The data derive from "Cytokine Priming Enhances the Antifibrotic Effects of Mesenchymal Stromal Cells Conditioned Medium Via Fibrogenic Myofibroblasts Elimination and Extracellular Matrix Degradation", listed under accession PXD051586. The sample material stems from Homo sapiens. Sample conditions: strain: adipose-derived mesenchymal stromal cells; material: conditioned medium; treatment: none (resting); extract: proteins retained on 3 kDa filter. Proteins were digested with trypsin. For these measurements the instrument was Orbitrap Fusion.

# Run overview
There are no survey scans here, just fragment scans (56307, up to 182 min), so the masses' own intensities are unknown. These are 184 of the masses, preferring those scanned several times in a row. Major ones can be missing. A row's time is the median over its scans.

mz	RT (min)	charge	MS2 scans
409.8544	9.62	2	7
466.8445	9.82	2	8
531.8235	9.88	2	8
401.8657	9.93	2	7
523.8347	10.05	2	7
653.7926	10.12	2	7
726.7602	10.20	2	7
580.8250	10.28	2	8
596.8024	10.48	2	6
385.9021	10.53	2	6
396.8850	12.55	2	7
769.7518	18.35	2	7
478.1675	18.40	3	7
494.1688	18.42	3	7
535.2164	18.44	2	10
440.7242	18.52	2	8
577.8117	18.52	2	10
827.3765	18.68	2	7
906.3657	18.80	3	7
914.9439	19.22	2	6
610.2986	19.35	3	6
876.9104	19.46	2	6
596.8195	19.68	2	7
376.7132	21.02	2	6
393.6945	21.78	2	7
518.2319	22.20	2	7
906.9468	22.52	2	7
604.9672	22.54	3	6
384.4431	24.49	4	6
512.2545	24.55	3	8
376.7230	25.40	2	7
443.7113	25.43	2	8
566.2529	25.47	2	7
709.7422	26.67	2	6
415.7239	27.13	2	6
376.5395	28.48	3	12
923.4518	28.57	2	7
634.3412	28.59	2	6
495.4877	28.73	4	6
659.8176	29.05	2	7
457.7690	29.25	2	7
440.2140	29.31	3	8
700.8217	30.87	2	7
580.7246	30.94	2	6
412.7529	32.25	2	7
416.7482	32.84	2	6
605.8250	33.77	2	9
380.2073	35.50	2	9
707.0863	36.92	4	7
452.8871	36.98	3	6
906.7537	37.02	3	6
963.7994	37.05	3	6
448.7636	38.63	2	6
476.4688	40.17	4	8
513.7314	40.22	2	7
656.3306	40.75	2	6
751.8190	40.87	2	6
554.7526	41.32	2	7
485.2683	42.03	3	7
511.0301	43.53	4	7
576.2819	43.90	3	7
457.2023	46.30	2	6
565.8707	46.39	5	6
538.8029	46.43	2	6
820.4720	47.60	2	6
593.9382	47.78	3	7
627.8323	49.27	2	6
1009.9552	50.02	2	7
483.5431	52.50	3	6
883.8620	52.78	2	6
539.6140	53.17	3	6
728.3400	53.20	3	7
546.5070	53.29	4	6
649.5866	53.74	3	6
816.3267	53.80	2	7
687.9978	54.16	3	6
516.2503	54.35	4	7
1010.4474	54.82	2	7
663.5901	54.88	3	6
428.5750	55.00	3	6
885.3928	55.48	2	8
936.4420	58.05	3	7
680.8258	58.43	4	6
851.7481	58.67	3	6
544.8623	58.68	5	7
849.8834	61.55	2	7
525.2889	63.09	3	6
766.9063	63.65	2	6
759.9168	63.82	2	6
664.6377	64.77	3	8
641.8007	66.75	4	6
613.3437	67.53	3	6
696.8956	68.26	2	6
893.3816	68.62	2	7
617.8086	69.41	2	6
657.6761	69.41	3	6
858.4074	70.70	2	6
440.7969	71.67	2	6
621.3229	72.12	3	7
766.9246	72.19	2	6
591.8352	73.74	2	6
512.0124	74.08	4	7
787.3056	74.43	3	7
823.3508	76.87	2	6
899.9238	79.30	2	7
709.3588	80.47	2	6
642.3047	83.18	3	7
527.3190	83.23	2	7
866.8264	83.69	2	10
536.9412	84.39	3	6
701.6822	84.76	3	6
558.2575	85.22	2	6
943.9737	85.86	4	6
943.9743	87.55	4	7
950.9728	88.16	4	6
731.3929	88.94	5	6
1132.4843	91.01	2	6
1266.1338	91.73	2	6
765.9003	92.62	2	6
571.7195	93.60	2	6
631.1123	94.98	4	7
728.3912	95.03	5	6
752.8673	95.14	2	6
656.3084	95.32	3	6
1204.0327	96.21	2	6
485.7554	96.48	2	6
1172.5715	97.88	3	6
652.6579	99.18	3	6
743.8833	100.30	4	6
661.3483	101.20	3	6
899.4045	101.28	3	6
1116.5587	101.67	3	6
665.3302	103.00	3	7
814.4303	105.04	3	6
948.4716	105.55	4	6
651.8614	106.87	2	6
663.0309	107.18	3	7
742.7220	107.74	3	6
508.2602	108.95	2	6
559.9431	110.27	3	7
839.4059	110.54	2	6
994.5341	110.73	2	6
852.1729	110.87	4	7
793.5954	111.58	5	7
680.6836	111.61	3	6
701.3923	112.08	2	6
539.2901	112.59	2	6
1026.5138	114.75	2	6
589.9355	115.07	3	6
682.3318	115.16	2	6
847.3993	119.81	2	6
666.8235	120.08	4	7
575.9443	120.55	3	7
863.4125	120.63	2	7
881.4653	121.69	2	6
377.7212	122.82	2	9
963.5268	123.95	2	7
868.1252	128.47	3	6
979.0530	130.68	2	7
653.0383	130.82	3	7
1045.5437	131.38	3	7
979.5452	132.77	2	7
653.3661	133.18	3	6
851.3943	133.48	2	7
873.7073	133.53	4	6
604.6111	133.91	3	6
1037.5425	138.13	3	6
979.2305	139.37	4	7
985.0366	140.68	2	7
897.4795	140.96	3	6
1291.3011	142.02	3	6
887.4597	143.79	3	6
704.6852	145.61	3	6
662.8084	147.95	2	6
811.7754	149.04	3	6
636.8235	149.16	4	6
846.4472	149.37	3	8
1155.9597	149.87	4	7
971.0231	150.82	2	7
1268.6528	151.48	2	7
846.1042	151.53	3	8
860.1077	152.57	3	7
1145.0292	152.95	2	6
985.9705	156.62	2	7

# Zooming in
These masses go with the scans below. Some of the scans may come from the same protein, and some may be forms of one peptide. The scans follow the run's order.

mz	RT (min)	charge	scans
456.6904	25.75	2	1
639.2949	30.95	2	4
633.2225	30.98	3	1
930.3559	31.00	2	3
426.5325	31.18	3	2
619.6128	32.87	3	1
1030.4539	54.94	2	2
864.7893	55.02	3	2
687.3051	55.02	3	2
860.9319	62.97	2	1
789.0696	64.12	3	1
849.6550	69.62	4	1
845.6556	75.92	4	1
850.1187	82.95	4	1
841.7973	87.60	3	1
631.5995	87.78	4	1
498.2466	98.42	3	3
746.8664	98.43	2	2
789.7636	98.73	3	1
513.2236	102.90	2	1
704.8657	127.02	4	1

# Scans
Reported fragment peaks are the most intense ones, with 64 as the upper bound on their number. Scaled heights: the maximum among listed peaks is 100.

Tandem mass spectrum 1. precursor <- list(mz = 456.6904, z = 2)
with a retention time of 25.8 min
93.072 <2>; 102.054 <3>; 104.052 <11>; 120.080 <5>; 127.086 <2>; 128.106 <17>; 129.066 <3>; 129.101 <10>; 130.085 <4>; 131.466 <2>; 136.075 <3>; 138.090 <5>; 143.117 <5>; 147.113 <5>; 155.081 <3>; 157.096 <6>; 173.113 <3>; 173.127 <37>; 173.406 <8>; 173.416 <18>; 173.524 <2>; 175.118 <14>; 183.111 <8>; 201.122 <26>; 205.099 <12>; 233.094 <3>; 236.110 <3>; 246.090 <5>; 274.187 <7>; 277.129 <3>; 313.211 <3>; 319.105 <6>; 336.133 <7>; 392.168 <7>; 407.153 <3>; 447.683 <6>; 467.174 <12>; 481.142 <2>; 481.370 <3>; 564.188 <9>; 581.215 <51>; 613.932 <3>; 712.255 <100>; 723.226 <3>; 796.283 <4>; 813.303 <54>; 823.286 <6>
Fragment ions: 175.118 (y1 +R); 336.133 (y2 +C(cm)); 467.174 (y3 +M); 581.215 (y4 +N); 712.255 (y5 +M); 813.303 (y6 +T); 407.153 (y6^2); 201.122 (b2 +VT); 319.105 (y2-NH3); 564.188 (y4-NH3); 796.283 (y6-NH3); 183.111 (b2-H2O); 173.127 (a2); 447.683 (prec-H2O^2); 205.099 (internal TM-CO); 233.094 (internal TM); 246.090 (internal MN); 104.052 (M immonium)
Possible peptides:
1. VTMNMC(cm)R: confident, 99%
Protein: Alpha-2-macroglobulin (A2M, Q7SIH1, Bos taurus), a common contaminant

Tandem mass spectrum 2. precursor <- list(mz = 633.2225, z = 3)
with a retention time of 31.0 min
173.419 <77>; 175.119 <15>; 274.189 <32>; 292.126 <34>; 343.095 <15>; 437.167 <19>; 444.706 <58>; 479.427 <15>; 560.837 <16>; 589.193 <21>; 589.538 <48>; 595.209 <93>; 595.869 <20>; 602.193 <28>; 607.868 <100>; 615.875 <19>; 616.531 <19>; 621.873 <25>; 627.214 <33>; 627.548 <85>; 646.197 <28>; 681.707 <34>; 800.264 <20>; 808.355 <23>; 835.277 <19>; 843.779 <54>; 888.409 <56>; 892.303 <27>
Fragment ions: 437.167 (y3 +C(cm)EK); 808.355 (y7); 800.264 (y13^2); 843.779 (y14^2 +S); 892.303 (y15^2 +P); 595.209 (y15^3); 835.277 (y14-NH3^2); 627.214 (prec-H2O^3); 627.548 (prec-NH3^3)
Possible peptides:
1. NPSNC(cm)YGEESNAVC(cm)EK with a calcium ion in place of two protons (+37.947 Da); the site is not settled: possible, 40%
Protein: Alpha-2-macroglobulin (A2M, Q7SIH1, Bos taurus), a common contaminant, if the peptide is right

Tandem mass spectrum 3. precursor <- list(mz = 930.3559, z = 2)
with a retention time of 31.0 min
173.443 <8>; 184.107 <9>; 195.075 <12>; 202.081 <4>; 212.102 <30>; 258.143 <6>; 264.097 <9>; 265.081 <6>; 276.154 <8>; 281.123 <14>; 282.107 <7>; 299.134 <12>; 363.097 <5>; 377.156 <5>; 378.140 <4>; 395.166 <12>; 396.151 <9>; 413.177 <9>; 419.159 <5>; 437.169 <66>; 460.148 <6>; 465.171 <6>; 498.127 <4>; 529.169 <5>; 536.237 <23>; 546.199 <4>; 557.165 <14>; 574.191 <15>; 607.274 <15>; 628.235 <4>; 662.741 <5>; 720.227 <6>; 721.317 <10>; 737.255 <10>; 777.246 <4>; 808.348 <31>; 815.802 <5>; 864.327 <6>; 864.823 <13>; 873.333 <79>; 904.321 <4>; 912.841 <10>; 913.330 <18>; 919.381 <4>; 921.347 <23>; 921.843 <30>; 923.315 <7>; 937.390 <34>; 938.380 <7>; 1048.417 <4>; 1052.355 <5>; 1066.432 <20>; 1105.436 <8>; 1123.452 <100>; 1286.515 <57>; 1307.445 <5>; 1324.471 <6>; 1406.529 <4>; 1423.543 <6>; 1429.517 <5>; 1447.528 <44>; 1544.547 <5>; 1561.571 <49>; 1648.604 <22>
Fragment ions: 276.154 (y2 +EK); 437.169 (y3 +C(cm)); 536.237 (y4 +V); 607.274 (y5 +A); 721.317 (y6 +N); 808.348 (y7 +S); 937.390 (y8 +E); 1066.432 (y9 +E); 1123.452 (y10 +G); 1286.515 (y11 +Y); 1447.528 (y12 +C(cm)); 1561.571 (y13 +N); 1648.604 (y14 +S); 873.333 (y15^2 +P); 212.102 (b2 +NP); 299.134 (b3 +S); 413.177 (b4 +N); 574.191 (b5 +C(cm)); 737.255 (b6 +Y); 923.315 (b8 +GE); 1052.355 (b9 +E); 1324.471 (b12 +SNA); 1423.543 (b13 +V); 258.143 (y2-H2O); 419.159 (y3-H2O); 919.381 (y8-H2O); 1048.417 (y9-H2O); 1105.436 (y10-H2O); 1429.517 (y12-H2O); 1544.547 (y13-NH3); 815.802 (y14-H2O^2); 864.327 (y15-H2O^2); 864.823 (y15-NH3^2); 195.075 (b2-NH3); 281.123 (b3-H2O); 282.107 (b3-NH3); 395.166 (b4-H2O); 396.151 (b4-NH3); 557.165 (b5-NH3); 720.227 (b6-NH3); 777.246 (b7-NH3); 1307.445 (b12-NH3); 184.107 (a2); 546.199 (a5); 921.347 (prec-H2O^2); 921.843 (prec-NH3^2); 202.081 (internal SN); 363.097 (internal SNC(cm)); 460.148 (internal PSNC(cm))
Possible peptides:
1. NPSNC(cm)YGEESNAVC(cm)EK: confident, 99%
Protein: Alpha-2-macroglobulin (A2M, Q7SIH1, Bos taurus), a common contaminant

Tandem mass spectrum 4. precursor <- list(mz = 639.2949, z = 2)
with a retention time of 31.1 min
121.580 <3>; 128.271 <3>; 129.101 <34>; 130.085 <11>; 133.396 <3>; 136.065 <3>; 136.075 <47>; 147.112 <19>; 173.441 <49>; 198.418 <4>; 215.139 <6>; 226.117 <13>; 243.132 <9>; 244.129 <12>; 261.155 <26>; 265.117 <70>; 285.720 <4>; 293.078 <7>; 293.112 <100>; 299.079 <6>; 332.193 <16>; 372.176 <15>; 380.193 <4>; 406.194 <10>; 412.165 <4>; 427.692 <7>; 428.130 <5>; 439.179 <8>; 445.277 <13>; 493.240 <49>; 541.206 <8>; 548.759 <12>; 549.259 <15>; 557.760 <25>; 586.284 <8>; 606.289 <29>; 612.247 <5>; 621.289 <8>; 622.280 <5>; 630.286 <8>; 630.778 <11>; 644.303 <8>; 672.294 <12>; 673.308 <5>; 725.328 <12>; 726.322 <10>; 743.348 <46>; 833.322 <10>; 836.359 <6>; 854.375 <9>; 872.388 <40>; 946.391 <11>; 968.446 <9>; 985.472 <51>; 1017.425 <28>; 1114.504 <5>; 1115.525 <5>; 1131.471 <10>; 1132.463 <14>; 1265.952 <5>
Fragment ions: 147.112 (y1 +K); 261.155 (y2 +N); 332.193 (y3 +A); 445.277 (y4 +L); 606.289 (y5 +C(cm)); 743.348 (y6 +H); 372.176 (y6^2); 872.388 (y7 +E); 985.472 (y8 +I); 493.240 (y8^2); 1114.504 (y9 +E); 557.760 (y9^2); 293.112 (b2 +YE); 406.194 (b3 +I); 672.294 (b5 +EH); 946.391 (b7 +C(cm)L); 1017.425 (b8 +A); 1131.471 (b9 +N); 129.101 (y1-H2O); 130.085 (y1-NH3); 244.129 (y2-NH3); 726.322 (y6-NH3); 854.375 (y7-H2O); 427.692 (y7-H2O^2); 968.446 (y8-NH3); 548.759 (y9-H2O^2); 265.117 (a2); 644.303 (a5); 630.286 (prec-H2O^2); 630.778 (prec-NH3^2); 215.139 (internal EI-CO); 243.132 (internal EI); 299.079 (internal HC(cm)); 380.193 (internal IEH); 412.165 (internal HC(cm)L); 541.206 (internal IEHC(cm)); 136.075 (Y immonium); 549.259 (y9-H2O^2 isotope)
Possible peptides:
1. YEIEHC(cm)LANK: confident, 99%
Protein: Alpha-2-macroglobulin (A2M, Q7SIH1, Bos taurus), a common contaminant

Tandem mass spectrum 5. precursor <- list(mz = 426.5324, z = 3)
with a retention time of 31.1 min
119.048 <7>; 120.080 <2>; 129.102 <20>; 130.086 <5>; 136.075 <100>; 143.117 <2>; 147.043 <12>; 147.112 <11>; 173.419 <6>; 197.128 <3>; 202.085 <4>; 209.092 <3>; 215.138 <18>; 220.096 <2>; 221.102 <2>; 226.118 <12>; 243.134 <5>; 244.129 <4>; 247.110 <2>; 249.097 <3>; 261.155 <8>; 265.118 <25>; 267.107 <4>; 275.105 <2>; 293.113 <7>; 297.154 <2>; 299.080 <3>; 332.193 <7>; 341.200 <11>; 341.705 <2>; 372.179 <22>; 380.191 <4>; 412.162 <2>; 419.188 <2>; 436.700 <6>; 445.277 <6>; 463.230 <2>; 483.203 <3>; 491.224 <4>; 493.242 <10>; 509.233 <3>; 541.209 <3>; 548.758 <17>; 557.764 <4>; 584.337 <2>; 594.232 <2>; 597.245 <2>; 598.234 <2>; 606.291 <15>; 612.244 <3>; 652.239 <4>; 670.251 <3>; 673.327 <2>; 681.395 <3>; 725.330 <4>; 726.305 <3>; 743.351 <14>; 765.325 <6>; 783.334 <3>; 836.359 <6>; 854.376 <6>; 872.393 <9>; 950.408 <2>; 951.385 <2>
The same neutral mass as scan 4, at another charge and at about the same time. Recurring here: scan 4's y3, y4, y5, y6, y6^2, y7, y8^2 and y9^2.
Fragment ions: 147.112 (y1 +K); 261.155 (y2 +N); 332.193 (y3 +A); 445.277 (y4 +L); 606.291 (y5 +C(cm)); 743.351 (y6 +H); 372.179 (y6^2); 872.393 (y7 +E); 436.700 (y7^2); 493.242 (y8^2 +I); 557.764 (y9^2 +E); 293.113 (b2 +YE); 129.102 (y1-H2O); 130.086 (y1-NH3); 244.129 (y2-NH3); 854.376 (y7-H2O); 548.758 (y9-H2O^2); 275.105 (b2-H2O); 265.118 (a2); 215.138 (internal EI-CO); 243.134 (internal EI); 249.097 (internal EH-H2O); 267.107 (internal EH); 299.080 (internal HC(cm)); 380.191 (internal IEH); 412.162 (internal HC(cm)L); 483.203 (internal HC(cm)LA); 509.233 (internal EIEH); 541.209 (internal IEHC(cm)); 136.075 (Y immonium)
Possible peptides:
1. YEIEHC(cm)LANK: confident, 99%
Protein: Alpha-2-macroglobulin (A2M, Q7SIH1, Bos taurus), a common contaminant

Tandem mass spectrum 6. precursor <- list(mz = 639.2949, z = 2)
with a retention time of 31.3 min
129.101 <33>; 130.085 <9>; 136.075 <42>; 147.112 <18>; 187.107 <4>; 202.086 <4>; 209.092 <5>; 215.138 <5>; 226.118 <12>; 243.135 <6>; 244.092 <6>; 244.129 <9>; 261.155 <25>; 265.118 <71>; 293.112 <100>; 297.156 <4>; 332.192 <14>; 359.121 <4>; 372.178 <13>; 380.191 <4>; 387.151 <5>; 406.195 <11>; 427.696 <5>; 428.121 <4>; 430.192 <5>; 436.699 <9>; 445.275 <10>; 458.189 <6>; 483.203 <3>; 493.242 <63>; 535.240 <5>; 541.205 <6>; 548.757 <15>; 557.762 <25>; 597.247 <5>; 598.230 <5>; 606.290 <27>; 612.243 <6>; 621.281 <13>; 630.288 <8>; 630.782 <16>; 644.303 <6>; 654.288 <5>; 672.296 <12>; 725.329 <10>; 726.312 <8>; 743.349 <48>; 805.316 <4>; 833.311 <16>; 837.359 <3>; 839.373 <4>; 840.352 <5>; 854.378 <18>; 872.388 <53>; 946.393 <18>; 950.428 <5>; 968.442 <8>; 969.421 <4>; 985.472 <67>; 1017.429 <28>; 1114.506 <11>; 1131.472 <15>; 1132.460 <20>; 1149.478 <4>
The same precursor as scan 4 and at about the same time. Recurring here: that scan's y5, y6, y6^2, y7, y8, y8^2, y9 and y9^2.
Fragment ions: 147.112 (y1 +K); 261.155 (y2 +N); 332.192 (y3 +A); 445.275 (y4 +L); 606.290 (y5 +C(cm)); 743.349 (y6 +H); 372.178 (y6^2); 872.388 (y7 +E); 436.699 (y7^2); 985.472 (y8 +I); 493.242 (y8^2); 1114.506 (y9 +E); 557.762 (y9^2); 293.112 (b2 +YE); 406.195 (b3 +I); 535.240 (b4 +E); 672.296 (b5 +H); 833.311 (b6 +C(cm)); 946.393 (b7 +L); 1017.429 (b8 +A); 1131.472 (b9 +N); 129.101 (y1-H2O); 130.085 (y1-NH3); 244.129 (y2-NH3); 854.378 (y7-H2O); 427.696 (y7-H2O^2); 968.442 (y8-NH3); 548.757 (y9-H2O^2); 654.288 (b5-H2O); 265.118 (a2); 644.303 (a5); 805.316 (a6); 630.288 (prec-H2O^2); 630.782 (prec-NH3^2); 215.138 (internal EI-CO); 243.135 (internal EI); 380.191 (internal IEH); 428.121 (internal EHC(cm)); 483.203 (internal HC(cm)LA); 541.205 (internal IEHC(cm)); 136.075 (Y immonium)
Possible peptides:
1. YEIEHC(cm)LANK: confident, 99%
Protein: Alpha-2-macroglobulin (A2M, Q7SIH1, Bos taurus), a common contaminant

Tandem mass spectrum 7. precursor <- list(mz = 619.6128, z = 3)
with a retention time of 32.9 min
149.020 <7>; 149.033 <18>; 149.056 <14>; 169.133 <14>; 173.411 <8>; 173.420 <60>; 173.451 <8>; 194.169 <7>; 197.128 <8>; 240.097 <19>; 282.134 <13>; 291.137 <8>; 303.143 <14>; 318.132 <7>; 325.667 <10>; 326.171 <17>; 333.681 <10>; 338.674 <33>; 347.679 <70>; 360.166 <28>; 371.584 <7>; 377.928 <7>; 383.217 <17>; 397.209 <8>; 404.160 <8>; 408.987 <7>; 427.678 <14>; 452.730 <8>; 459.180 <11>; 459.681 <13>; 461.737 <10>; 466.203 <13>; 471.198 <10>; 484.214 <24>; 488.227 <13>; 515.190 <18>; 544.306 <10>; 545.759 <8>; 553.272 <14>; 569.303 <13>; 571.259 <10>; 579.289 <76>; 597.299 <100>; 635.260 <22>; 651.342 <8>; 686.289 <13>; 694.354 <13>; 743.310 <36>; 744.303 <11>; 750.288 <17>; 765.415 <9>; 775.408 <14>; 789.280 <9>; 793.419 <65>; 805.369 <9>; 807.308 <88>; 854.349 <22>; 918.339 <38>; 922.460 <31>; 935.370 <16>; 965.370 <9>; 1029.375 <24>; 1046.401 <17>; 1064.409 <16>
Fragment ions: 303.143 (y2 +HF); 360.166 (y3 +G); 488.227 (y4 +Q); 635.260 (y5 +M(ox)); 318.132 (y5^2); 750.288 (y6 +D); 807.308 (y7 +G); 404.160 (y7^2); 935.370 (y8 +Q); 1064.409 (y9 +E); 484.214 (b5); 597.299 (b6 +L); 694.354 (b7 +P); 347.679 (b7^2); 793.419 (b8 +V); 397.209 (b8^2); 922.460 (b9 +E); 461.737 (b9^2); 471.198 (y4-NH3); 571.259 (y5-CH4SO); 686.289 (y6-CH4SO); 743.310 (y7-CH4SO); 918.339 (y8-NH3); 459.180 (y8-H2O^2); 1046.401 (y9-H2O); 466.203 (b5-H2O); 579.289 (b6-H2O); 338.674 (b7-H2O^2); 775.408 (b8-H2O); 452.730 (b9-H2O^2); 545.759 (b11-NH3^2); 569.303 (a6); 169.133 (internal PV-CO); 197.128 (internal PV); 326.171 (internal PVE); 459.681 (y8-H2O^2 isotope)
Possible peptides:
1. SGTHTLPVEQGDM(ox)QGHF: confident, 99%
Protein: Alpha-2-macroglobulin (A2M, Q7SIH1, Bos taurus), a common contaminant

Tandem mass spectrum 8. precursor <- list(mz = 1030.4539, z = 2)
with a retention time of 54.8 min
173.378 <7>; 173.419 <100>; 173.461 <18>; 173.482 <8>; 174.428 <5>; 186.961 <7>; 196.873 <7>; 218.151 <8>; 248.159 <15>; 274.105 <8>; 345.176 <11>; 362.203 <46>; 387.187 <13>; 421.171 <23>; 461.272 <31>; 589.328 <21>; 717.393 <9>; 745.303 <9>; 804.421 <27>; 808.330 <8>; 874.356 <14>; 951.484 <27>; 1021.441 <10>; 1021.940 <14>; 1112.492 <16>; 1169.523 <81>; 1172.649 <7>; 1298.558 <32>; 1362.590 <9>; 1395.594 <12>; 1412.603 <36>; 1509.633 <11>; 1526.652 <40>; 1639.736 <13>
Fragment ions: 248.159 (y2 +TK); 362.203 (y3 +N); 461.272 (y4 +V); 589.328 (y5 +Q); 717.393 (y6 +Q); 804.421 (y7 +S); 951.484 (y8 +F); 1112.492 (y9 +C(cm)); 1169.523 (y10 +G); 1298.558 (y11 +E); 1412.603 (y12 +N); 1526.652 (y13 +N); 1639.736 (y14 +L); 421.171 (b4); 345.176 (y3-NH3); 1395.594 (y12-NH3); 1509.633 (y13-NH3); 745.303 (b7-NH3); 874.356 (b8-NH3); 1021.441 (prec-H2O^2); 1021.940 (prec-NH3^2); 274.105 (internal SGE); 387.187 (internal SGEL)
Possible peptides:
1. FSGELNNEGC(cm)FSQQVNTK: confident, 99%
Protein: Alpha-2-macroglobulin (A2M, Q7SIH1, Bos taurus), a common contaminant

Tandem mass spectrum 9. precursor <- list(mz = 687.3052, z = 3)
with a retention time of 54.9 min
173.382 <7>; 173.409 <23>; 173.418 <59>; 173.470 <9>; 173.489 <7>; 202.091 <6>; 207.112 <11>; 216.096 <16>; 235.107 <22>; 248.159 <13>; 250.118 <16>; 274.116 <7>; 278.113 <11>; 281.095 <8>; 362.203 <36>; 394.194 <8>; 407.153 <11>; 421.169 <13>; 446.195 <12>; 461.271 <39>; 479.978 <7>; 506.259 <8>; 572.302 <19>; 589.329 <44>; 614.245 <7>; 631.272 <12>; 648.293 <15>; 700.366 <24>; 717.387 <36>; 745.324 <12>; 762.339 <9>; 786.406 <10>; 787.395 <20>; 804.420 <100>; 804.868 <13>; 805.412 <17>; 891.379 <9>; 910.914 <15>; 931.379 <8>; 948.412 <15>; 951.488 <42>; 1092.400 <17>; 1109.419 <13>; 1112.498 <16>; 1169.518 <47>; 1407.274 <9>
The same neutral mass as scan 8, at another charge and at about the same time. Recurring here: scan 8's y3, y4, y5, y6, y7, y8, y9 and y10.
Fragment ions: 248.159 (y2 +TK); 362.203 (y3 +N); 461.271 (y4 +V); 589.329 (y5 +Q); 717.387 (y6 +Q); 804.420 (y7 +S); 951.488 (y8 +F); 1112.498 (y9 +C(cm)); 1169.518 (y10 +G); 235.107 (b2 +FS); 421.169 (b4 +GE); 648.293 (b6 +LN); 762.339 (b7 +N); 891.379 (b8 +E); 948.412 (b9 +G); 1109.419 (b10 +C(cm)); 572.302 (y5-NH3); 700.366 (y6-NH3); 786.406 (y7-H2O); 787.395 (y7-NH3); 394.194 (y7-NH3^2); 274.116 (b3-H2O); 631.272 (b6-NH3); 745.324 (b7-NH3); 931.379 (b9-NH3); 1092.400 (b10-NH3); 207.112 (a2); 216.096 (internal SQ)
Possible peptides:
1. FSGELNNEGC(cm)FSQQVNTK: confident, 99%
Protein: Alpha-2-macroglobulin (A2M, Q7SIH1, Bos taurus), a common contaminant

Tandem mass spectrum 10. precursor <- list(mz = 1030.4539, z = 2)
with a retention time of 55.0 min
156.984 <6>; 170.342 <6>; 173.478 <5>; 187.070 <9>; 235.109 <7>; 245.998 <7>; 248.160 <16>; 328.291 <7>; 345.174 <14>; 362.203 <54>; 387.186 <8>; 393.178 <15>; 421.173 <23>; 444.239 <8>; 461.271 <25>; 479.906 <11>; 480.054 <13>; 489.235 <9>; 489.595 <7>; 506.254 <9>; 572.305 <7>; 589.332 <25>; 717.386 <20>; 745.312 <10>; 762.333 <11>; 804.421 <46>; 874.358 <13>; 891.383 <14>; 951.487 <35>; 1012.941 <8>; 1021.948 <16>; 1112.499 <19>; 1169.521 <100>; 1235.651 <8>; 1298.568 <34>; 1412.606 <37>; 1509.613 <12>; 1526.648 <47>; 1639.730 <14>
Same precursor as scan 8 and at about the same time. Recurring here: that scan's y7, y8, y9, y10, y11, y12, y13 and y14.
Fragment ions: 248.160 (y2 +TK); 362.203 (y3 +N); 461.271 (y4 +V); 589.332 (y5 +Q); 717.386 (y6 +Q); 804.421 (y7 +S); 951.487 (y8 +F); 1112.499 (y9 +C(cm)); 1169.521 (y10 +G); 1298.568 (y11 +E); 1412.606 (y12 +N); 1526.648 (y13 +N); 1639.730 (y14 +L); 235.109 (b2 +FS); 421.173 (b4 +GE); 762.333 (b7 +LNN); 891.383 (b8 +E); 345.174 (y3-NH3); 444.239 (y4-NH3); 572.305 (y5-NH3); 1509.613 (y13-NH3); 745.312 (b7-NH3); 874.358 (b8-NH3); 393.178 (a4); 1021.948 (prec-NH3^2); 187.070 (internal GE); 387.186 (internal SGEL)
Possible peptides:
1. FSGELNNEGC(cm)FSQQVNTK: confident, 99%
Protein: Alpha-2-macroglobulin (A2M, Q7SIH1, Bos taurus), a common contaminant

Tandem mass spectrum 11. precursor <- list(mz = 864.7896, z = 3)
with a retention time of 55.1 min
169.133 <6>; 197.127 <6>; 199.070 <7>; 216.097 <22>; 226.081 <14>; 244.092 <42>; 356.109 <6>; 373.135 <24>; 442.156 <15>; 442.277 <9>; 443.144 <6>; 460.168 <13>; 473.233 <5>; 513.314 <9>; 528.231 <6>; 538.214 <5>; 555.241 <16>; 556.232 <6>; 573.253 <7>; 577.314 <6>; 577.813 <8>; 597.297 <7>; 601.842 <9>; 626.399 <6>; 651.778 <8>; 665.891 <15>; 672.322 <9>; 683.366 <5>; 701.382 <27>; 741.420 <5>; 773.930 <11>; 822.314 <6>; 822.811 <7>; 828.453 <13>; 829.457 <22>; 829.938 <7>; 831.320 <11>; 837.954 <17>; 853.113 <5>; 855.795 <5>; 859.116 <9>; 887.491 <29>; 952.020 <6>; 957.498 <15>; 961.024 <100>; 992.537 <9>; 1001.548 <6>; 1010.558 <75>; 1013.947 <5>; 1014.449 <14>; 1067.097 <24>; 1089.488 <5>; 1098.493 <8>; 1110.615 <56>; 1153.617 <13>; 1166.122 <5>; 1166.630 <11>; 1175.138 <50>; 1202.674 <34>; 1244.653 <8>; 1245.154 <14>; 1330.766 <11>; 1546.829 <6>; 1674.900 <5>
Fragment ions: 701.382 (y6); 992.537 (y8 +YK); 1202.674 (y10 +PI); 601.842 (y10^2); 1330.766 (y11 +K); 665.891 (y11^2); 1546.829 (y13 +TD); 773.930 (y13^2); 1674.900 (y14 +Q); 837.954 (y14^2); 887.491 (y15^2 +V); 961.024 (y16^2 +F); 1010.558 (y17^2 +V); 1067.097 (y18^2 +L); 1110.615 (y19^2 +S); 1175.138 (y20^2 +E); 244.092 (b2 +NE); 373.135 (b3 +E); 460.168 (b4 +S); 573.253 (b5 +L); 672.322 (b6 +V); 683.366 (y6-H2O); 952.020 (y16-H2O^2); 1001.548 (y17-H2O^2); 1166.122 (y20-H2O^2); 1166.630 (y20-NH3^2); 226.081 (b2-H2O); 356.109 (b3-NH3); 442.156 (b4-H2O); 443.144 (b4-NH3); 555.241 (b5-H2O); 216.097 (a2); 859.116 (prec-NH3^3); 473.233 (internal QTDK)
Possible peptides:
1. NEESLVFVQTDKPIYKPEQTVK: confident, 99%
Protein: Alpha-2-macroglobulin (A2M, Q7SIH1, Bos taurus), a common contaminant

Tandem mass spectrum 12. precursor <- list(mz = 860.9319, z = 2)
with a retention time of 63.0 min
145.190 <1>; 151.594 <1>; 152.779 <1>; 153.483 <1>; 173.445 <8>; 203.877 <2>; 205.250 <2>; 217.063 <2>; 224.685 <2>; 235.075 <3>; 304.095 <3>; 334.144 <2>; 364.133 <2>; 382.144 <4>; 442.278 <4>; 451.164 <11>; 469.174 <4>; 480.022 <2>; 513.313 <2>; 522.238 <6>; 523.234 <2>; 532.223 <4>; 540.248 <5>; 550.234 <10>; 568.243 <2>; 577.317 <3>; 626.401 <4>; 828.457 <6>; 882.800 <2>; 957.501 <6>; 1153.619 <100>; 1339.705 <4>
Fragment ions: 442.278 (y4); 513.313 (y5 +A); 626.401 (y6 +I); 828.457 (y8 +SD); 957.501 (y9 +E); 1153.619 (y11 +PV); 577.317 (y11^2); 382.144 (b3 +FSM(ox)); 469.174 (b4 +S); 568.243 (b5 +V); 364.133 (b3-H2O); 451.164 (b4-H2O); 550.234 (b5-H2O); 540.248 (a5); 217.063 (internal SM(ox)-H2O); 235.075 (internal SM(ox)); 334.144 (internal M(ox)SV)
Possible peptides:
1. FSM(ox)SVPVESDIAPVAR: confident, 99%
Protein: Alpha-2-macroglobulin (A2M, Q7SIH1, Bos taurus), a common contaminant

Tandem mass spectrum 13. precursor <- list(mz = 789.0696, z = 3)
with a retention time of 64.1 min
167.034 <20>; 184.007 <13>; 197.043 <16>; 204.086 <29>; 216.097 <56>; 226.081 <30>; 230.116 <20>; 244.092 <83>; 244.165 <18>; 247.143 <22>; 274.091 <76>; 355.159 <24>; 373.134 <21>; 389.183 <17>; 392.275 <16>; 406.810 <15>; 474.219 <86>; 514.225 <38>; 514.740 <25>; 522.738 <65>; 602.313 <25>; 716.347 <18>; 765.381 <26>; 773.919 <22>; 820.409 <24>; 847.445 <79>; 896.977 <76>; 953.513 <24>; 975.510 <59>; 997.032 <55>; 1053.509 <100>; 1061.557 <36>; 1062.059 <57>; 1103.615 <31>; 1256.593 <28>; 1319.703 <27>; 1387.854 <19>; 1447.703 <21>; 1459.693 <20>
Compared with scan 11, the neutral mass is about 227.16 Da lighter. The peaks in common include scan 11's b2 and b3. Shifted by that mass, divided by the ion's charge: that scan's y6 to 474.219 (y4 here), y8 to 765.381 (y6 here), y10 to 975.510 (y8 here), y11 to 1103.615 (y9 here), y15^2 to 773.919 (y13^2 here).
Fragment ions: 474.219 (y4); 602.313 (y5 +K); 765.381 (y6 +Y); 975.510 (y8 +PI); 1103.615 (y9 +K); 1319.703 (y11 +TD); 773.919 (y13^2 +VQ); 847.445 (y14^2 +F); 896.977 (y15^2 +V); 953.513 (y16^2 +L); 997.032 (y17^2 +S); 1061.557 (y18^2 +E); 244.092 (b2 +NE); 373.134 (b3 +E); 230.116 (y2-H2O); 226.081 (b2-H2O); 216.097 (a2); 247.143 (internal VF); 355.159 (internal PEQ); 1062.059 (y18^2 isotope)
Possible peptides:
1. NEESLVFVQTDKPIYKPEQT: confident, 99%
Protein: Alpha-2-macroglobulin (A2M, Q7SIH1, Bos taurus), a common contaminant

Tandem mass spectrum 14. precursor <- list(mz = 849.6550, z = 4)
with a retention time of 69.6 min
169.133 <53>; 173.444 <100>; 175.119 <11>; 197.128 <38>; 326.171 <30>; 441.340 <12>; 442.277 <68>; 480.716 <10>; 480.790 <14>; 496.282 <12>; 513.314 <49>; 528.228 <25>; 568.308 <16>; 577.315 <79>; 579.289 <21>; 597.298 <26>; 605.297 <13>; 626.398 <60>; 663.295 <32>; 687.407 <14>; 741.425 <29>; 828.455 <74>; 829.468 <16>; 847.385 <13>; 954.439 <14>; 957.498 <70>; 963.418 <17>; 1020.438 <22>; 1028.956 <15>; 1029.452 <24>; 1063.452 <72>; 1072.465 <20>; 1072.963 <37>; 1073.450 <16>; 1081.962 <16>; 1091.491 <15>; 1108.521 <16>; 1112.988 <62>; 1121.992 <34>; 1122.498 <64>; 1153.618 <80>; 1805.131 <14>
Compared with scan 12, this peptide measures about 1674.74 Da heavier. Recurring here: scan 12's y4, y5, y6, y8, y9, y11 and y11^2.
Fragment ions: 175.119 (y1 +R); 442.277 (y4 +PVA); 513.314 (y5 +A); 626.398 (y6 +I); 741.425 (y7 +D); 828.455 (y8 +S); 957.498 (y9 +E); 1153.618 (y11 +PV); 577.315 (y11^2); 597.298 (b6); 963.418 (b18^2); 1072.465 (b20^2 +MS); 1121.992 (b21^2 +V); 496.282 (y5-NH3); 568.308 (y11-H2O^2); 579.289 (b6-H2O); 1020.438 (b19-NH3^2); 1063.452 (b20-H2O^2); 1112.988 (b21-H2O^2); 169.133 (internal PV-CO); 197.128 (internal PV); 326.171 (internal PVE); 528.228 (internal PVESD); 1072.963 (b20^2 isotope); 1122.498 (b21^2 isotope)
Possible peptides:
1. SGTHTLPVEQGDM(ox)QGHFSMSVPVESDIAPVAR: likely, 80%
2. SGTHTLPVEQGDMQGHFSM(ox)SVPVESDIAPVAR: unlikely, 10%
Positional isomers that this scan does not fully resolve.
Protein: Alpha-2-macroglobulin (A2M, Q7SIH1, Bos taurus), a common contaminant

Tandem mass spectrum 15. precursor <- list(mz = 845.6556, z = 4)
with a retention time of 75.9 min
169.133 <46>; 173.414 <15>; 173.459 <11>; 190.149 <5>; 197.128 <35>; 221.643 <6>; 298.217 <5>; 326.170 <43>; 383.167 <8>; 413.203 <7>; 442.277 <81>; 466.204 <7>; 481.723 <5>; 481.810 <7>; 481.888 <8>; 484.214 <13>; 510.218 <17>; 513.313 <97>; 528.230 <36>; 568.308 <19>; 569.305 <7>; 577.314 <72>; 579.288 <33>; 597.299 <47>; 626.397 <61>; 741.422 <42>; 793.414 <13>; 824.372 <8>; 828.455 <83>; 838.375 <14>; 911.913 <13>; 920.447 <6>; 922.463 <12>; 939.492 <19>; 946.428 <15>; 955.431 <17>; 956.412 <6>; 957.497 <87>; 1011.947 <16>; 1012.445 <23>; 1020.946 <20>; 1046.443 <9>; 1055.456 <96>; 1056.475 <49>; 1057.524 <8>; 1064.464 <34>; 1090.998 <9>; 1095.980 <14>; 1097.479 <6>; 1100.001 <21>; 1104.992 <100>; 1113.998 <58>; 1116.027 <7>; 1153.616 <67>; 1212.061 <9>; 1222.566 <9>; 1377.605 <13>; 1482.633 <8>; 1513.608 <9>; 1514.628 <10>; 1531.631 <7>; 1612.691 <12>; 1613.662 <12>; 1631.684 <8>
Compared with scan 7, this peptide measures about 1522.78 Da heavier. Shared peaks include scan 7's b5, b6, b8 and b9.
Fragment ions: 442.277 (y4); 221.643 (y4^2); 513.313 (y5 +A); 626.397 (y6 +I); 741.422 (y7 +D); 828.455 (y8 +S); 957.497 (y9 +E); 1153.616 (y11 +PV); 577.314 (y11^2); 383.167 (b4); 484.214 (b5 +T); 597.299 (b6 +L); 793.414 (b8 +PV); 922.463 (b9 +E); 1222.566 (b12 +QGD); 838.375 (b16^2); 911.913 (b17^2 +F); 955.431 (b18^2 +S); 1020.946 (b19^2 +M); 1064.464 (b20^2 +S); 1113.998 (b21^2 +V); 1212.061 (b23^2 +PV); 1377.605 (b26^2 +ESD); 939.492 (y9-H2O); 568.308 (y11-H2O^2); 466.204 (b5-H2O); 579.288 (b6-H2O); 946.428 (b18-H2O^2); 1011.947 (b19-H2O^2); 1012.445 (b19-NH3^2); 1055.456 (b20-H2O^2); 1104.992 (b21-H2O^2); 569.305 (a6); 169.133 (internal PV-CO); 197.128 (internal PV); 326.170 (internal PVE); 413.203 (internal PVES); 528.230 (internal PVESD)
Possible peptides:
1. SGTHTLPVEQGDMQGHFSMSVPVESDIAPVAR: confident, 99%
Protein: Alpha-2-macroglobulin (A2M, Q7SIH1, Bos taurus), a common contaminant

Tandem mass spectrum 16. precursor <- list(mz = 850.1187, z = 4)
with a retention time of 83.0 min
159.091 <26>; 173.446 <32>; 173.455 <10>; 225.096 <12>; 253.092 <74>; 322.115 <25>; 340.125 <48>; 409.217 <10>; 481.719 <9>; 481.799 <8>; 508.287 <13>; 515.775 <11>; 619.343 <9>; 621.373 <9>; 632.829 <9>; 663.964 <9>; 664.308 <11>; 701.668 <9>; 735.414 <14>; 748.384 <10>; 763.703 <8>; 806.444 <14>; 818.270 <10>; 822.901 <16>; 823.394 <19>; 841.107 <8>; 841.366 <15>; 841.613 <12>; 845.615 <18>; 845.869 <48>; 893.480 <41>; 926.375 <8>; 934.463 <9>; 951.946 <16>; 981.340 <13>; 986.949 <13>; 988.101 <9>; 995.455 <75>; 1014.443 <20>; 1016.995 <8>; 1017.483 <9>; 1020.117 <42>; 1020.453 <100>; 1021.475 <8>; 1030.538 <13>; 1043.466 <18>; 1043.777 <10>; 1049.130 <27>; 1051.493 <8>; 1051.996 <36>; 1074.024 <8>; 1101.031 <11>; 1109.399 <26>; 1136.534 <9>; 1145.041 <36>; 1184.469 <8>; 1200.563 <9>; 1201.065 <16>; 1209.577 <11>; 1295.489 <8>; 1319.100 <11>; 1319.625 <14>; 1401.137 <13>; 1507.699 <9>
Fragment ions: 409.217 (y3 +FSR); 508.287 (y4 +V); 621.373 (y5 +L); 735.414 (y6 +N); 806.444 (y7 +A); 893.480 (y8 +S); 1030.538 (y9 +H); 515.775 (y9^2); 632.829 (y11^2 +AY); 1507.699 (y13 +QD); 822.901 (y14^2 +H); 951.946 (y16^2 +EE); 995.455 (y17^2 +S); 663.964 (y17^3); 1051.996 (y18^2 +L); 701.668 (y18^3); 1145.041 (y19^2 +W); 763.703 (y19^3); 1319.100 (y22^2 +GYQ); 1020.117 (y25^3 +PC(cm)Y); 1049.130 (y26^3 +S); 253.092 (b2 +DH); 340.125 (b3 +S); 818.270 (b7); 981.340 (b8 +Y); 1109.399 (b9 +Q); 1295.489 (b10 +W); 1184.469 (b19^2); 926.375 (b23^3); 986.949 (y17-NH3^2); 1043.466 (y18-NH3^2); 1136.534 (y19-NH3^2); 1200.563 (y20-NH3^2); 322.115 (b3-H2O); 225.096 (a2); 845.615 (prec-H2O^4); 845.869 (prec-NH3^4); 159.091 (W immonium); 1020.453 (y25^3 isotope); 1201.065 (y20-NH3^2 isotope)
Possible peptides:
1. DHSPC(cm)YGYQWLSEEHQDAYHSANLVFSR: confident, 99%
Protein: Alpha-2-macroglobulin (A2M, Q7SIH1, Bos taurus), a common contaminant

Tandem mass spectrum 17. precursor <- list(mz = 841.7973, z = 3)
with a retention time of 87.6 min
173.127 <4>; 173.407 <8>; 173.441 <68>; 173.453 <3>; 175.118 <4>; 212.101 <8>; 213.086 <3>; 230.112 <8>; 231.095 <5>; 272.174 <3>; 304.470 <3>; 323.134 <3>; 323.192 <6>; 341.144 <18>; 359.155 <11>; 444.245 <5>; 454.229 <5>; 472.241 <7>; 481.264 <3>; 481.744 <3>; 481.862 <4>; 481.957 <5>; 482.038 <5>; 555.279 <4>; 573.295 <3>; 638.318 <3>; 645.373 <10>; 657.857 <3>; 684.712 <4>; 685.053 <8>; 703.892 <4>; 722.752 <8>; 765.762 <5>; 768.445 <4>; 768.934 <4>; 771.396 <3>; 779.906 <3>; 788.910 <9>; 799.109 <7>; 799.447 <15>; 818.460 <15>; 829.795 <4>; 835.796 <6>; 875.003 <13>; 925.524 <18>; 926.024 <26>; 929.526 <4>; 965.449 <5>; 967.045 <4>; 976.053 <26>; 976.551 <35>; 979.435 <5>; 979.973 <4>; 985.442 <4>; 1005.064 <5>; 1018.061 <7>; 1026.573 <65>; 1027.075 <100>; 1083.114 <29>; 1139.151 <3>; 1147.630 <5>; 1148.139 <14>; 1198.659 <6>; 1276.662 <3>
Fragment ions: 175.118 (y1 +R); 645.373 (y5); 323.192 (y5^2); 703.892 (y12^2); 818.460 (y14^2 +TK); 875.003 (y15^2 +I); 925.524 (y16^2 +T); 976.053 (y17^2 +T); 1026.573 (y18^2 +T); 1083.114 (y19^2 +I); 1147.630 (y20^2 +E); 799.109 (y21^3 +T); 230.112 (b3 +GAT); 359.155 (b4 +E); 472.241 (b5 +I); 1276.662 (y11-NH3); 967.045 (y17-H2O^2); 1018.061 (y18-NH3^2); 212.101 (b3-H2O); 341.144 (b4-H2O); 454.229 (b5-H2O); 555.279 (b6-H2O); 444.245 (a5); 835.796 (prec-H2O^3); 213.086 (internal TE-H2O); 231.095 (internal TE); 799.447 (y21^3 isotope); 926.024 (y16^2 isotope); 976.551 (y17^2 isotope); 1027.075 (y18^2 isotope)
Possible peptides:
1. GATEITTTITKLSFVTVDSNLRR: probable, 90%
Protein: Alpha-2-macroglobulin (A2M, Q7SIH1, Bos taurus), a common contaminant

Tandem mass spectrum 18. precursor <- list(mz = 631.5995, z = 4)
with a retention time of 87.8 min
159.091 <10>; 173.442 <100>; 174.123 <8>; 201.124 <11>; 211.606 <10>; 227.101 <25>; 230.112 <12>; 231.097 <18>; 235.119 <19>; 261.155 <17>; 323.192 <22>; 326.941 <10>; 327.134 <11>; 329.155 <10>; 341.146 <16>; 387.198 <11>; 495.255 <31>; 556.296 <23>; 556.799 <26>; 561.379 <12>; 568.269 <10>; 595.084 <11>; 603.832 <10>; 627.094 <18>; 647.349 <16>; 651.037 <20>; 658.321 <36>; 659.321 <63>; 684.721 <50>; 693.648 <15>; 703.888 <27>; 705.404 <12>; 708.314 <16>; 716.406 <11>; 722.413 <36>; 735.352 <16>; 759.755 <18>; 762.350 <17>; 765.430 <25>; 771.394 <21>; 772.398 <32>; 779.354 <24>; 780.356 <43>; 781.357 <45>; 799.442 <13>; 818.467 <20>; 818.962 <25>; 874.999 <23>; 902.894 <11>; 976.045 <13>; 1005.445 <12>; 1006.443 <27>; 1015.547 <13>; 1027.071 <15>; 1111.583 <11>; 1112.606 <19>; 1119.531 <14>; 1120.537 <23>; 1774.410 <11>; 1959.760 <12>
Same neutral mass as scan 17, in a different charge state and at about the same time. Recurring here: that scan's b3, y5^2, y12^2, y14^2, y15^2 and y17^2.
Fragment ions: 323.192 (y5^2); 603.832 (y10^2); 647.349 (y11^2 +S); 703.888 (y12^2 +L); 818.467 (y14^2 +TK); 874.999 (y15^2 +I); 976.045 (y17^2 +TT); 651.037 (y17^3); 684.721 (y18^3 +T); 722.413 (y19^3 +I); 765.430 (y20^3 +E); 230.112 (b3 +GAT); 341.146 (b4-H2O); 627.094 (prec-H2O^4); 818.962 (y14^2 isotope)
Possible peptides:
1. GATEITTTITKLSFVTVDSNLRR: probable, 90%
Protein: Alpha-2-macroglobulin (A2M, Q7SIH1, Bos taurus), a common contaminant
Probable second peptide in the scan: HPYFYAPELLYYANK, charge 3, m/z 630.31; its peaks: 235.119 (b2); 261.155 (y2); 495.255 (y4); 658.321 (y5); 708.314 (b5); 779.354 (b6); 1005.445 (b8)

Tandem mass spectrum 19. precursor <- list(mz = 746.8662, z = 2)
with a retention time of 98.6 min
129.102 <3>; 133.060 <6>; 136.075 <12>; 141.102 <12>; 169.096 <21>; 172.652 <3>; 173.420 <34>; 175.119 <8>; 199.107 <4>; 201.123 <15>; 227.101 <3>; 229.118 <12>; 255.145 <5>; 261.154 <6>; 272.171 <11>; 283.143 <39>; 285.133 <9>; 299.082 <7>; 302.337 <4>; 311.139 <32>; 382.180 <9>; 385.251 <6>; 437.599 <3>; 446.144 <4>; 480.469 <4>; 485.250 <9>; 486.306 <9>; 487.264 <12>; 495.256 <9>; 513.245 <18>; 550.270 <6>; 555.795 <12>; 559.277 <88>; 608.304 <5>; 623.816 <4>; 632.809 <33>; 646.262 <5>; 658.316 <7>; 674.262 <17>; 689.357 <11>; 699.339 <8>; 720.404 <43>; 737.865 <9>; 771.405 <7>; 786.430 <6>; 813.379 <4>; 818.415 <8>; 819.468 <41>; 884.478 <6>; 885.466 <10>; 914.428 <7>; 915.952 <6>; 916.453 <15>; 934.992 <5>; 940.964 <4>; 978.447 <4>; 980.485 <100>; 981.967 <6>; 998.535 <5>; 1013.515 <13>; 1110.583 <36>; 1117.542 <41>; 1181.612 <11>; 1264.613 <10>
Fragment ions: 175.119 (y1 +R); 272.171 (y2 +P); 385.251 (y3 +L); 486.306 (y4 +T); 720.404 (y6 +SF); 819.468 (y7 +V); 980.485 (y8 +C(cm)); 1117.542 (y9 +H); 559.277 (y9^2); 1264.613 (y10 +F); 632.809 (y10^2); 689.357 (y11^2 +L); 229.118 (b2 +DL); 513.245 (b4 +FH); 674.262 (b5 +C(cm)); 255.145 (y2-NH3); 550.270 (y9-H2O^2); 201.123 (a2); 485.250 (a4); 646.262 (a5); 737.865 (prec-H2O^2); 285.133 (internal FH); 299.082 (internal HC(cm))
Possible peptides:
1. DLFHC(cm)VSFTLPR: confident, 99%
Protein: Alpha-2-macroglobulin (A2M, Q7SIH1, Bos taurus), a common contaminant

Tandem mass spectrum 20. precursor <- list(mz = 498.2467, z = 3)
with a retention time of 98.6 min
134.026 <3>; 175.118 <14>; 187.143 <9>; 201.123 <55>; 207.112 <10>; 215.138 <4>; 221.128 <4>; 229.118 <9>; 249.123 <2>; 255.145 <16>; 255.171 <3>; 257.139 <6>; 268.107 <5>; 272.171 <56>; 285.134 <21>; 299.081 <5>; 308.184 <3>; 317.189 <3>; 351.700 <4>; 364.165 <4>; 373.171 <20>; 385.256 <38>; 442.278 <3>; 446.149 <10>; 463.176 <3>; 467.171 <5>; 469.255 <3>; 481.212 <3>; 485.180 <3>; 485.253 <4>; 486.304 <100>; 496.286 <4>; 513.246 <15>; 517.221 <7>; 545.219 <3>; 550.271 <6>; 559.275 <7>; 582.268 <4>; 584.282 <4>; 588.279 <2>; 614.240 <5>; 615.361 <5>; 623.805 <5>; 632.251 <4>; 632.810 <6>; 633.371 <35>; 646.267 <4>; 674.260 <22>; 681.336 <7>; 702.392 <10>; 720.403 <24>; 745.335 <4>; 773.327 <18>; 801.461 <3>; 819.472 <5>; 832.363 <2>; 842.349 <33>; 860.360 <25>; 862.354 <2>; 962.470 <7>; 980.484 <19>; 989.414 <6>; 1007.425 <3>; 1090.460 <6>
The same neutral mass as scan 19, in a different charge state and at about the same time. Recurring here: scan 19's y2, y3, y4, y6, y7, y8, y9^2 and y10^2.
Fragment ions: 175.118 (y1 +R); 272.171 (y2 +P); 385.256 (y3 +L); 486.304 (y4 +T); 633.371 (y5 +F); 317.189 (y5^2); 720.403 (y6 +S); 819.472 (y7 +V); 980.484 (y8 +C(cm)); 559.275 (y9^2 +H); 632.810 (y10^2 +F); 229.118 (b2 +DL); 513.246 (b4 +FH); 674.260 (b5 +C(cm)); 773.327 (b6 +V); 860.360 (b7 +S); 1007.425 (b8 +F); 255.145 (y2-NH3); 615.361 (y5-H2O); 308.184 (y5-H2O^2); 702.392 (y6-H2O); 351.700 (y6-H2O^2); 801.461 (y7-H2O); 962.470 (y8-H2O); 550.271 (y9-H2O^2); 623.805 (y10-H2O^2); 842.349 (b7-H2O); 989.414 (b8-H2O); 1090.460 (b9-H2O); 201.123 (a2); 485.253 (a4); 646.267 (a5); 745.335 (a6); 832.363 (a7); 187.143 (internal TL-CO); 215.138 (internal TL); 221.128 (internal FT-CO); 249.123 (internal FT); 257.139 (internal FH-CO); 285.134 (internal FH); 299.081 (internal HC(cm)); 446.149 (internal FHC(cm)); 485.180 (internal HC(cm)VS); 545.219 (internal FHC(cm)V)
Possible peptides:
1. DLFHC(cm)VSFTLPR: confident, 99%
Protein: Alpha-2-macroglobulin (A2M, Q7SIH1, Bos taurus), a common contaminant

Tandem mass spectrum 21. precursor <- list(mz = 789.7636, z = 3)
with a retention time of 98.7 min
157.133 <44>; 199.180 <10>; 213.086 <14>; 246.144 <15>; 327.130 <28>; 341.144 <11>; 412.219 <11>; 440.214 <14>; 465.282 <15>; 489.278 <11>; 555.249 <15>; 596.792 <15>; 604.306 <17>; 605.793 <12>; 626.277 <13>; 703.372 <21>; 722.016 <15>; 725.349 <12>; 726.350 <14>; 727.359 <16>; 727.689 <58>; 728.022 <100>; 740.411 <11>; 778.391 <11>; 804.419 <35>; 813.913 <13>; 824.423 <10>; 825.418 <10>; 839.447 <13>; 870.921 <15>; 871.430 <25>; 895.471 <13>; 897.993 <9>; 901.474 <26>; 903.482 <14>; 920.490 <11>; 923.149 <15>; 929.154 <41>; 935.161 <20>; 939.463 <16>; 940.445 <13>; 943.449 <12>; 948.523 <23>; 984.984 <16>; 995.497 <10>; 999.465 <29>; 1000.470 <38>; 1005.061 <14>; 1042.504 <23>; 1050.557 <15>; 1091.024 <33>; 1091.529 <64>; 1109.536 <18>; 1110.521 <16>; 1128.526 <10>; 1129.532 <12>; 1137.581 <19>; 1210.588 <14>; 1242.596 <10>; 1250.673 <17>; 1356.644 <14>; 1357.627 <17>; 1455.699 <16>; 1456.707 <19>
Relative to scan 17, the neutral mass is about 156.10 Da lighter. Shifted by that mass, divided by the ion's charge: that scan's y5 to 489.278 (y4 here), y14^2 to 740.411 (y13^2 here), y17^2 to 897.993 (y16^2 here), y18^2 to 948.523 (y17^2 here), y19^2 to 1005.061 (y18^2 here).
Fragment ions: 489.278 (y4); 604.306 (y5 +D); 703.372 (y6 +V); 804.419 (y7 +T); 903.482 (y8 +V); 1050.557 (y9 +F); 1137.581 (y10 +S); 1250.673 (y11 +L); 740.411 (y13^2 +TK); 897.993 (y16^2 +TTI); 948.523 (y17^2 +T); 1005.061 (y18^2 +I); 341.144 (b4-H2O)
Possible peptides:
1. GATEITTTITKLSFVTVDSNLR: confident, 99%
Protein: Alpha-2-macroglobulin (A2M, Q7SIH1, Bos taurus), a common contaminant

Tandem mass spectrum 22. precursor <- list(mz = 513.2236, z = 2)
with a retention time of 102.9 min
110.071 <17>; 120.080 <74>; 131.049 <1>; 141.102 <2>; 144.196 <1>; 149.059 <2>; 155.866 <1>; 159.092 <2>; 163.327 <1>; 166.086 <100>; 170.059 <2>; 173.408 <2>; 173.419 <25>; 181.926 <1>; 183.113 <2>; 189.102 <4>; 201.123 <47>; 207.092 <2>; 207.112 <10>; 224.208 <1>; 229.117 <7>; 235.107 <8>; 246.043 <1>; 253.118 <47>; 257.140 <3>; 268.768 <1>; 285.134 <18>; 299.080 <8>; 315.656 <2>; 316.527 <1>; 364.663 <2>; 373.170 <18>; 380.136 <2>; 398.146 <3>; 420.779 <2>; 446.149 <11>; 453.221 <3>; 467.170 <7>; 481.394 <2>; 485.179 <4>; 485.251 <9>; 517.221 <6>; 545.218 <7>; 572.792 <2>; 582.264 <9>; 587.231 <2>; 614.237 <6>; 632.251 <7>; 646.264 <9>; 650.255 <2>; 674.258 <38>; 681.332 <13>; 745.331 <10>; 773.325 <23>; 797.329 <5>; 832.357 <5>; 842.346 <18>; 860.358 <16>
Against scan 19, this peptide measures about 467.29 Da lighter. Recurring here: that scan's b2 and b5. Moved by the same mass: that scan's y6 to 253.118 (y2 here), y9 to 650.255 (y5 here), y10 to 797.329 (y6 here).
Fragment ions: 166.086 (y1 +F); 253.118 (y2 +S); 650.255 (y5 +HC(cm)V); 797.329 (y6 +F); 229.117 (b2 +DL); 674.258 (b5 +FHC(cm)); 773.325 (b6 +V); 860.358 (b7 +S); 235.107 (y2-H2O); 632.251 (y5-H2O); 842.346 (b7-H2O); 201.123 (a2); 646.264 (a5); 745.331 (a6); 257.140 (internal FH-CO); 285.134 (internal FH); 299.080 (internal HC(cm)); 398.146 (internal HC(cm)V); 446.149 (internal FHC(cm)); 485.179 (internal HC(cm)VS); 545.218 (internal FHC(cm)V); 110.071 (H immonium); 120.080 (F immonium)
Possible peptides:
1. DLFHC(cm)VSF: probable, 95%
Protein: Alpha-2-macroglobulin (A2M, Q7SIH1, Bos taurus), a common contaminant

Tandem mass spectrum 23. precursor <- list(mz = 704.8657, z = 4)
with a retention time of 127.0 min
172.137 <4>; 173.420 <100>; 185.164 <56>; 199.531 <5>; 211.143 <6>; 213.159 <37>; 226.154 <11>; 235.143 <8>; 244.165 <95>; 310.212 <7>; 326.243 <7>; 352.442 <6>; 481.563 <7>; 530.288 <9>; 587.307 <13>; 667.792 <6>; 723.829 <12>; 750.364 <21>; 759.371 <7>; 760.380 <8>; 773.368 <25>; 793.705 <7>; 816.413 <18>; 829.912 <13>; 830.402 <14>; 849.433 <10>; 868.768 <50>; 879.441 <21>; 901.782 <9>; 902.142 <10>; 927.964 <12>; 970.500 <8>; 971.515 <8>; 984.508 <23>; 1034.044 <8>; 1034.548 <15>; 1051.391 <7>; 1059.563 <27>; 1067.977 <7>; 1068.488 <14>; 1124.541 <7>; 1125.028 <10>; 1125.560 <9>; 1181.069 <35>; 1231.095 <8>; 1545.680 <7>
Fragment ions: 244.165 (y2 +PK); 587.307 (y5 +VED); 750.364 (y6 +Y); 849.433 (y7 +V); 1059.563 (y9 +PL); 530.288 (y9^2); 868.768 (y22^3); 901.782 (y23^3 +V); 213.159 (b2 +IV); 326.243 (b3 +L); 773.368 (b13^2); 829.912 (b14^2 +L); 879.441 (b15^2 +V); 927.964 (b16^2 +P); 984.508 (b17^2 +L); 1034.044 (b18^2 +V); 226.154 (y2-H2O); 185.164 (a2); 211.143 (internal PL); 310.212 (internal LVP); 1034.548 (b18^2 isotope)
Possible peptides:
1. IVLLDESFHPLNELVPLVYVEDPK plus a calcium ion in place of two protons (+37.947 Da), site not determined: possible, 40%
Protein: Alpha-2-macroglobulin (A2M, Q7SIH1, Bos taurus), a common contaminant, if the peptide is right

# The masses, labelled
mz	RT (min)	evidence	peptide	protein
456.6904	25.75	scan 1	VTMNMC(cm)R	A2M of Bos taurus, a contaminant
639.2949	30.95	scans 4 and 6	YEIEHC(cm)LANK	A2M of Bos taurus, a contaminant
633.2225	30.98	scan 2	NPSNC(cm)YGEESNAVC(cm)EK with a calcium ion in place of two protons (+37.947 Da) (unlocalised) (only a guess)	A2M of Bos taurus, a contaminant, if the peptide is right
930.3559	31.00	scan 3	NPSNC(cm)YGEESNAVC(cm)EK	A2M of Bos taurus, a contaminant
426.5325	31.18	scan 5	YEIEHC(cm)LANK	A2M of Bos taurus, a contaminant
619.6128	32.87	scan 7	SGTHTLPVEQGDM(ox)QGHF	A2M of Bos taurus, a contaminant
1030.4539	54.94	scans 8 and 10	FSGELNNEGC(cm)FSQQVNTK	A2M of Bos taurus, a contaminant
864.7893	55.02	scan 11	NEESLVFVQTDKPIYKPEQTVK	A2M of Bos taurus, a contaminant
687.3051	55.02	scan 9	FSGELNNEGC(cm)FSQQVNTK	A2M of Bos taurus, a contaminant
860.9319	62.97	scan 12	FSM(ox)SVPVESDIAPVAR	A2M of Bos taurus, a contaminant
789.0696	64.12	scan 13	NEESLVFVQTDKPIYKPEQT	A2M of Bos taurus, a contaminant
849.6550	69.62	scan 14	SGTHTLPVEQGDM(ox)QGHFSMSVPVESDIAPVAR (site uncertain)	A2M of Bos taurus, a contaminant
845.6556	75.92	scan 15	SGTHTLPVEQGDMQGHFSMSVPVESDIAPVAR	A2M of Bos taurus, a contaminant
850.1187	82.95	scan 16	DHSPC(cm)YGYQWLSEEHQDAYHSANLVFSR	A2M of Bos taurus, a contaminant
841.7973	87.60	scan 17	GATEITTTITKLSFVTVDSNLRR	A2M of Bos taurus, a contaminant
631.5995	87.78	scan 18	GATEITTTITKLSFVTVDSNLRR	A2M of Bos taurus, a contaminant
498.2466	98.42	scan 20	DLFHC(cm)VSFTLPR	A2M of Bos taurus, a contaminant
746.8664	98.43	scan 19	DLFHC(cm)VSFTLPR	A2M of Bos taurus, a contaminant
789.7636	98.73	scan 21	GATEITTTITKLSFVTVDSNLR	A2M of Bos taurus, a contaminant
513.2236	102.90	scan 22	DLFHC(cm)VSF	A2M of Bos taurus, a contaminant
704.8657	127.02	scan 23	IVLLDESFHPLNELVPLVYVEDPK with a calcium ion in place of two protons (+37.947 Da) (unlocalised) (only a guess)	A2M of Bos taurus, a contaminant, if the peptide is right

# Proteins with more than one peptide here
- Scans 1, 3, 4, 5, 6, 7, 8, 9, 10, 11, 12, 13, 14, 15, 16, 17, 18, 19, 20, 21 and 22: 14 peptides of Alpha-2-macroglobulin (A2M, Q7SIH1, Bos taurus), a common contaminant. These scans cover residues 82-93, 124-145, 264-270, 274-307, 339-361, 427-454, 508-539 and 558-567 of its 1510 residues. Scans 2 and 23 may belong here too.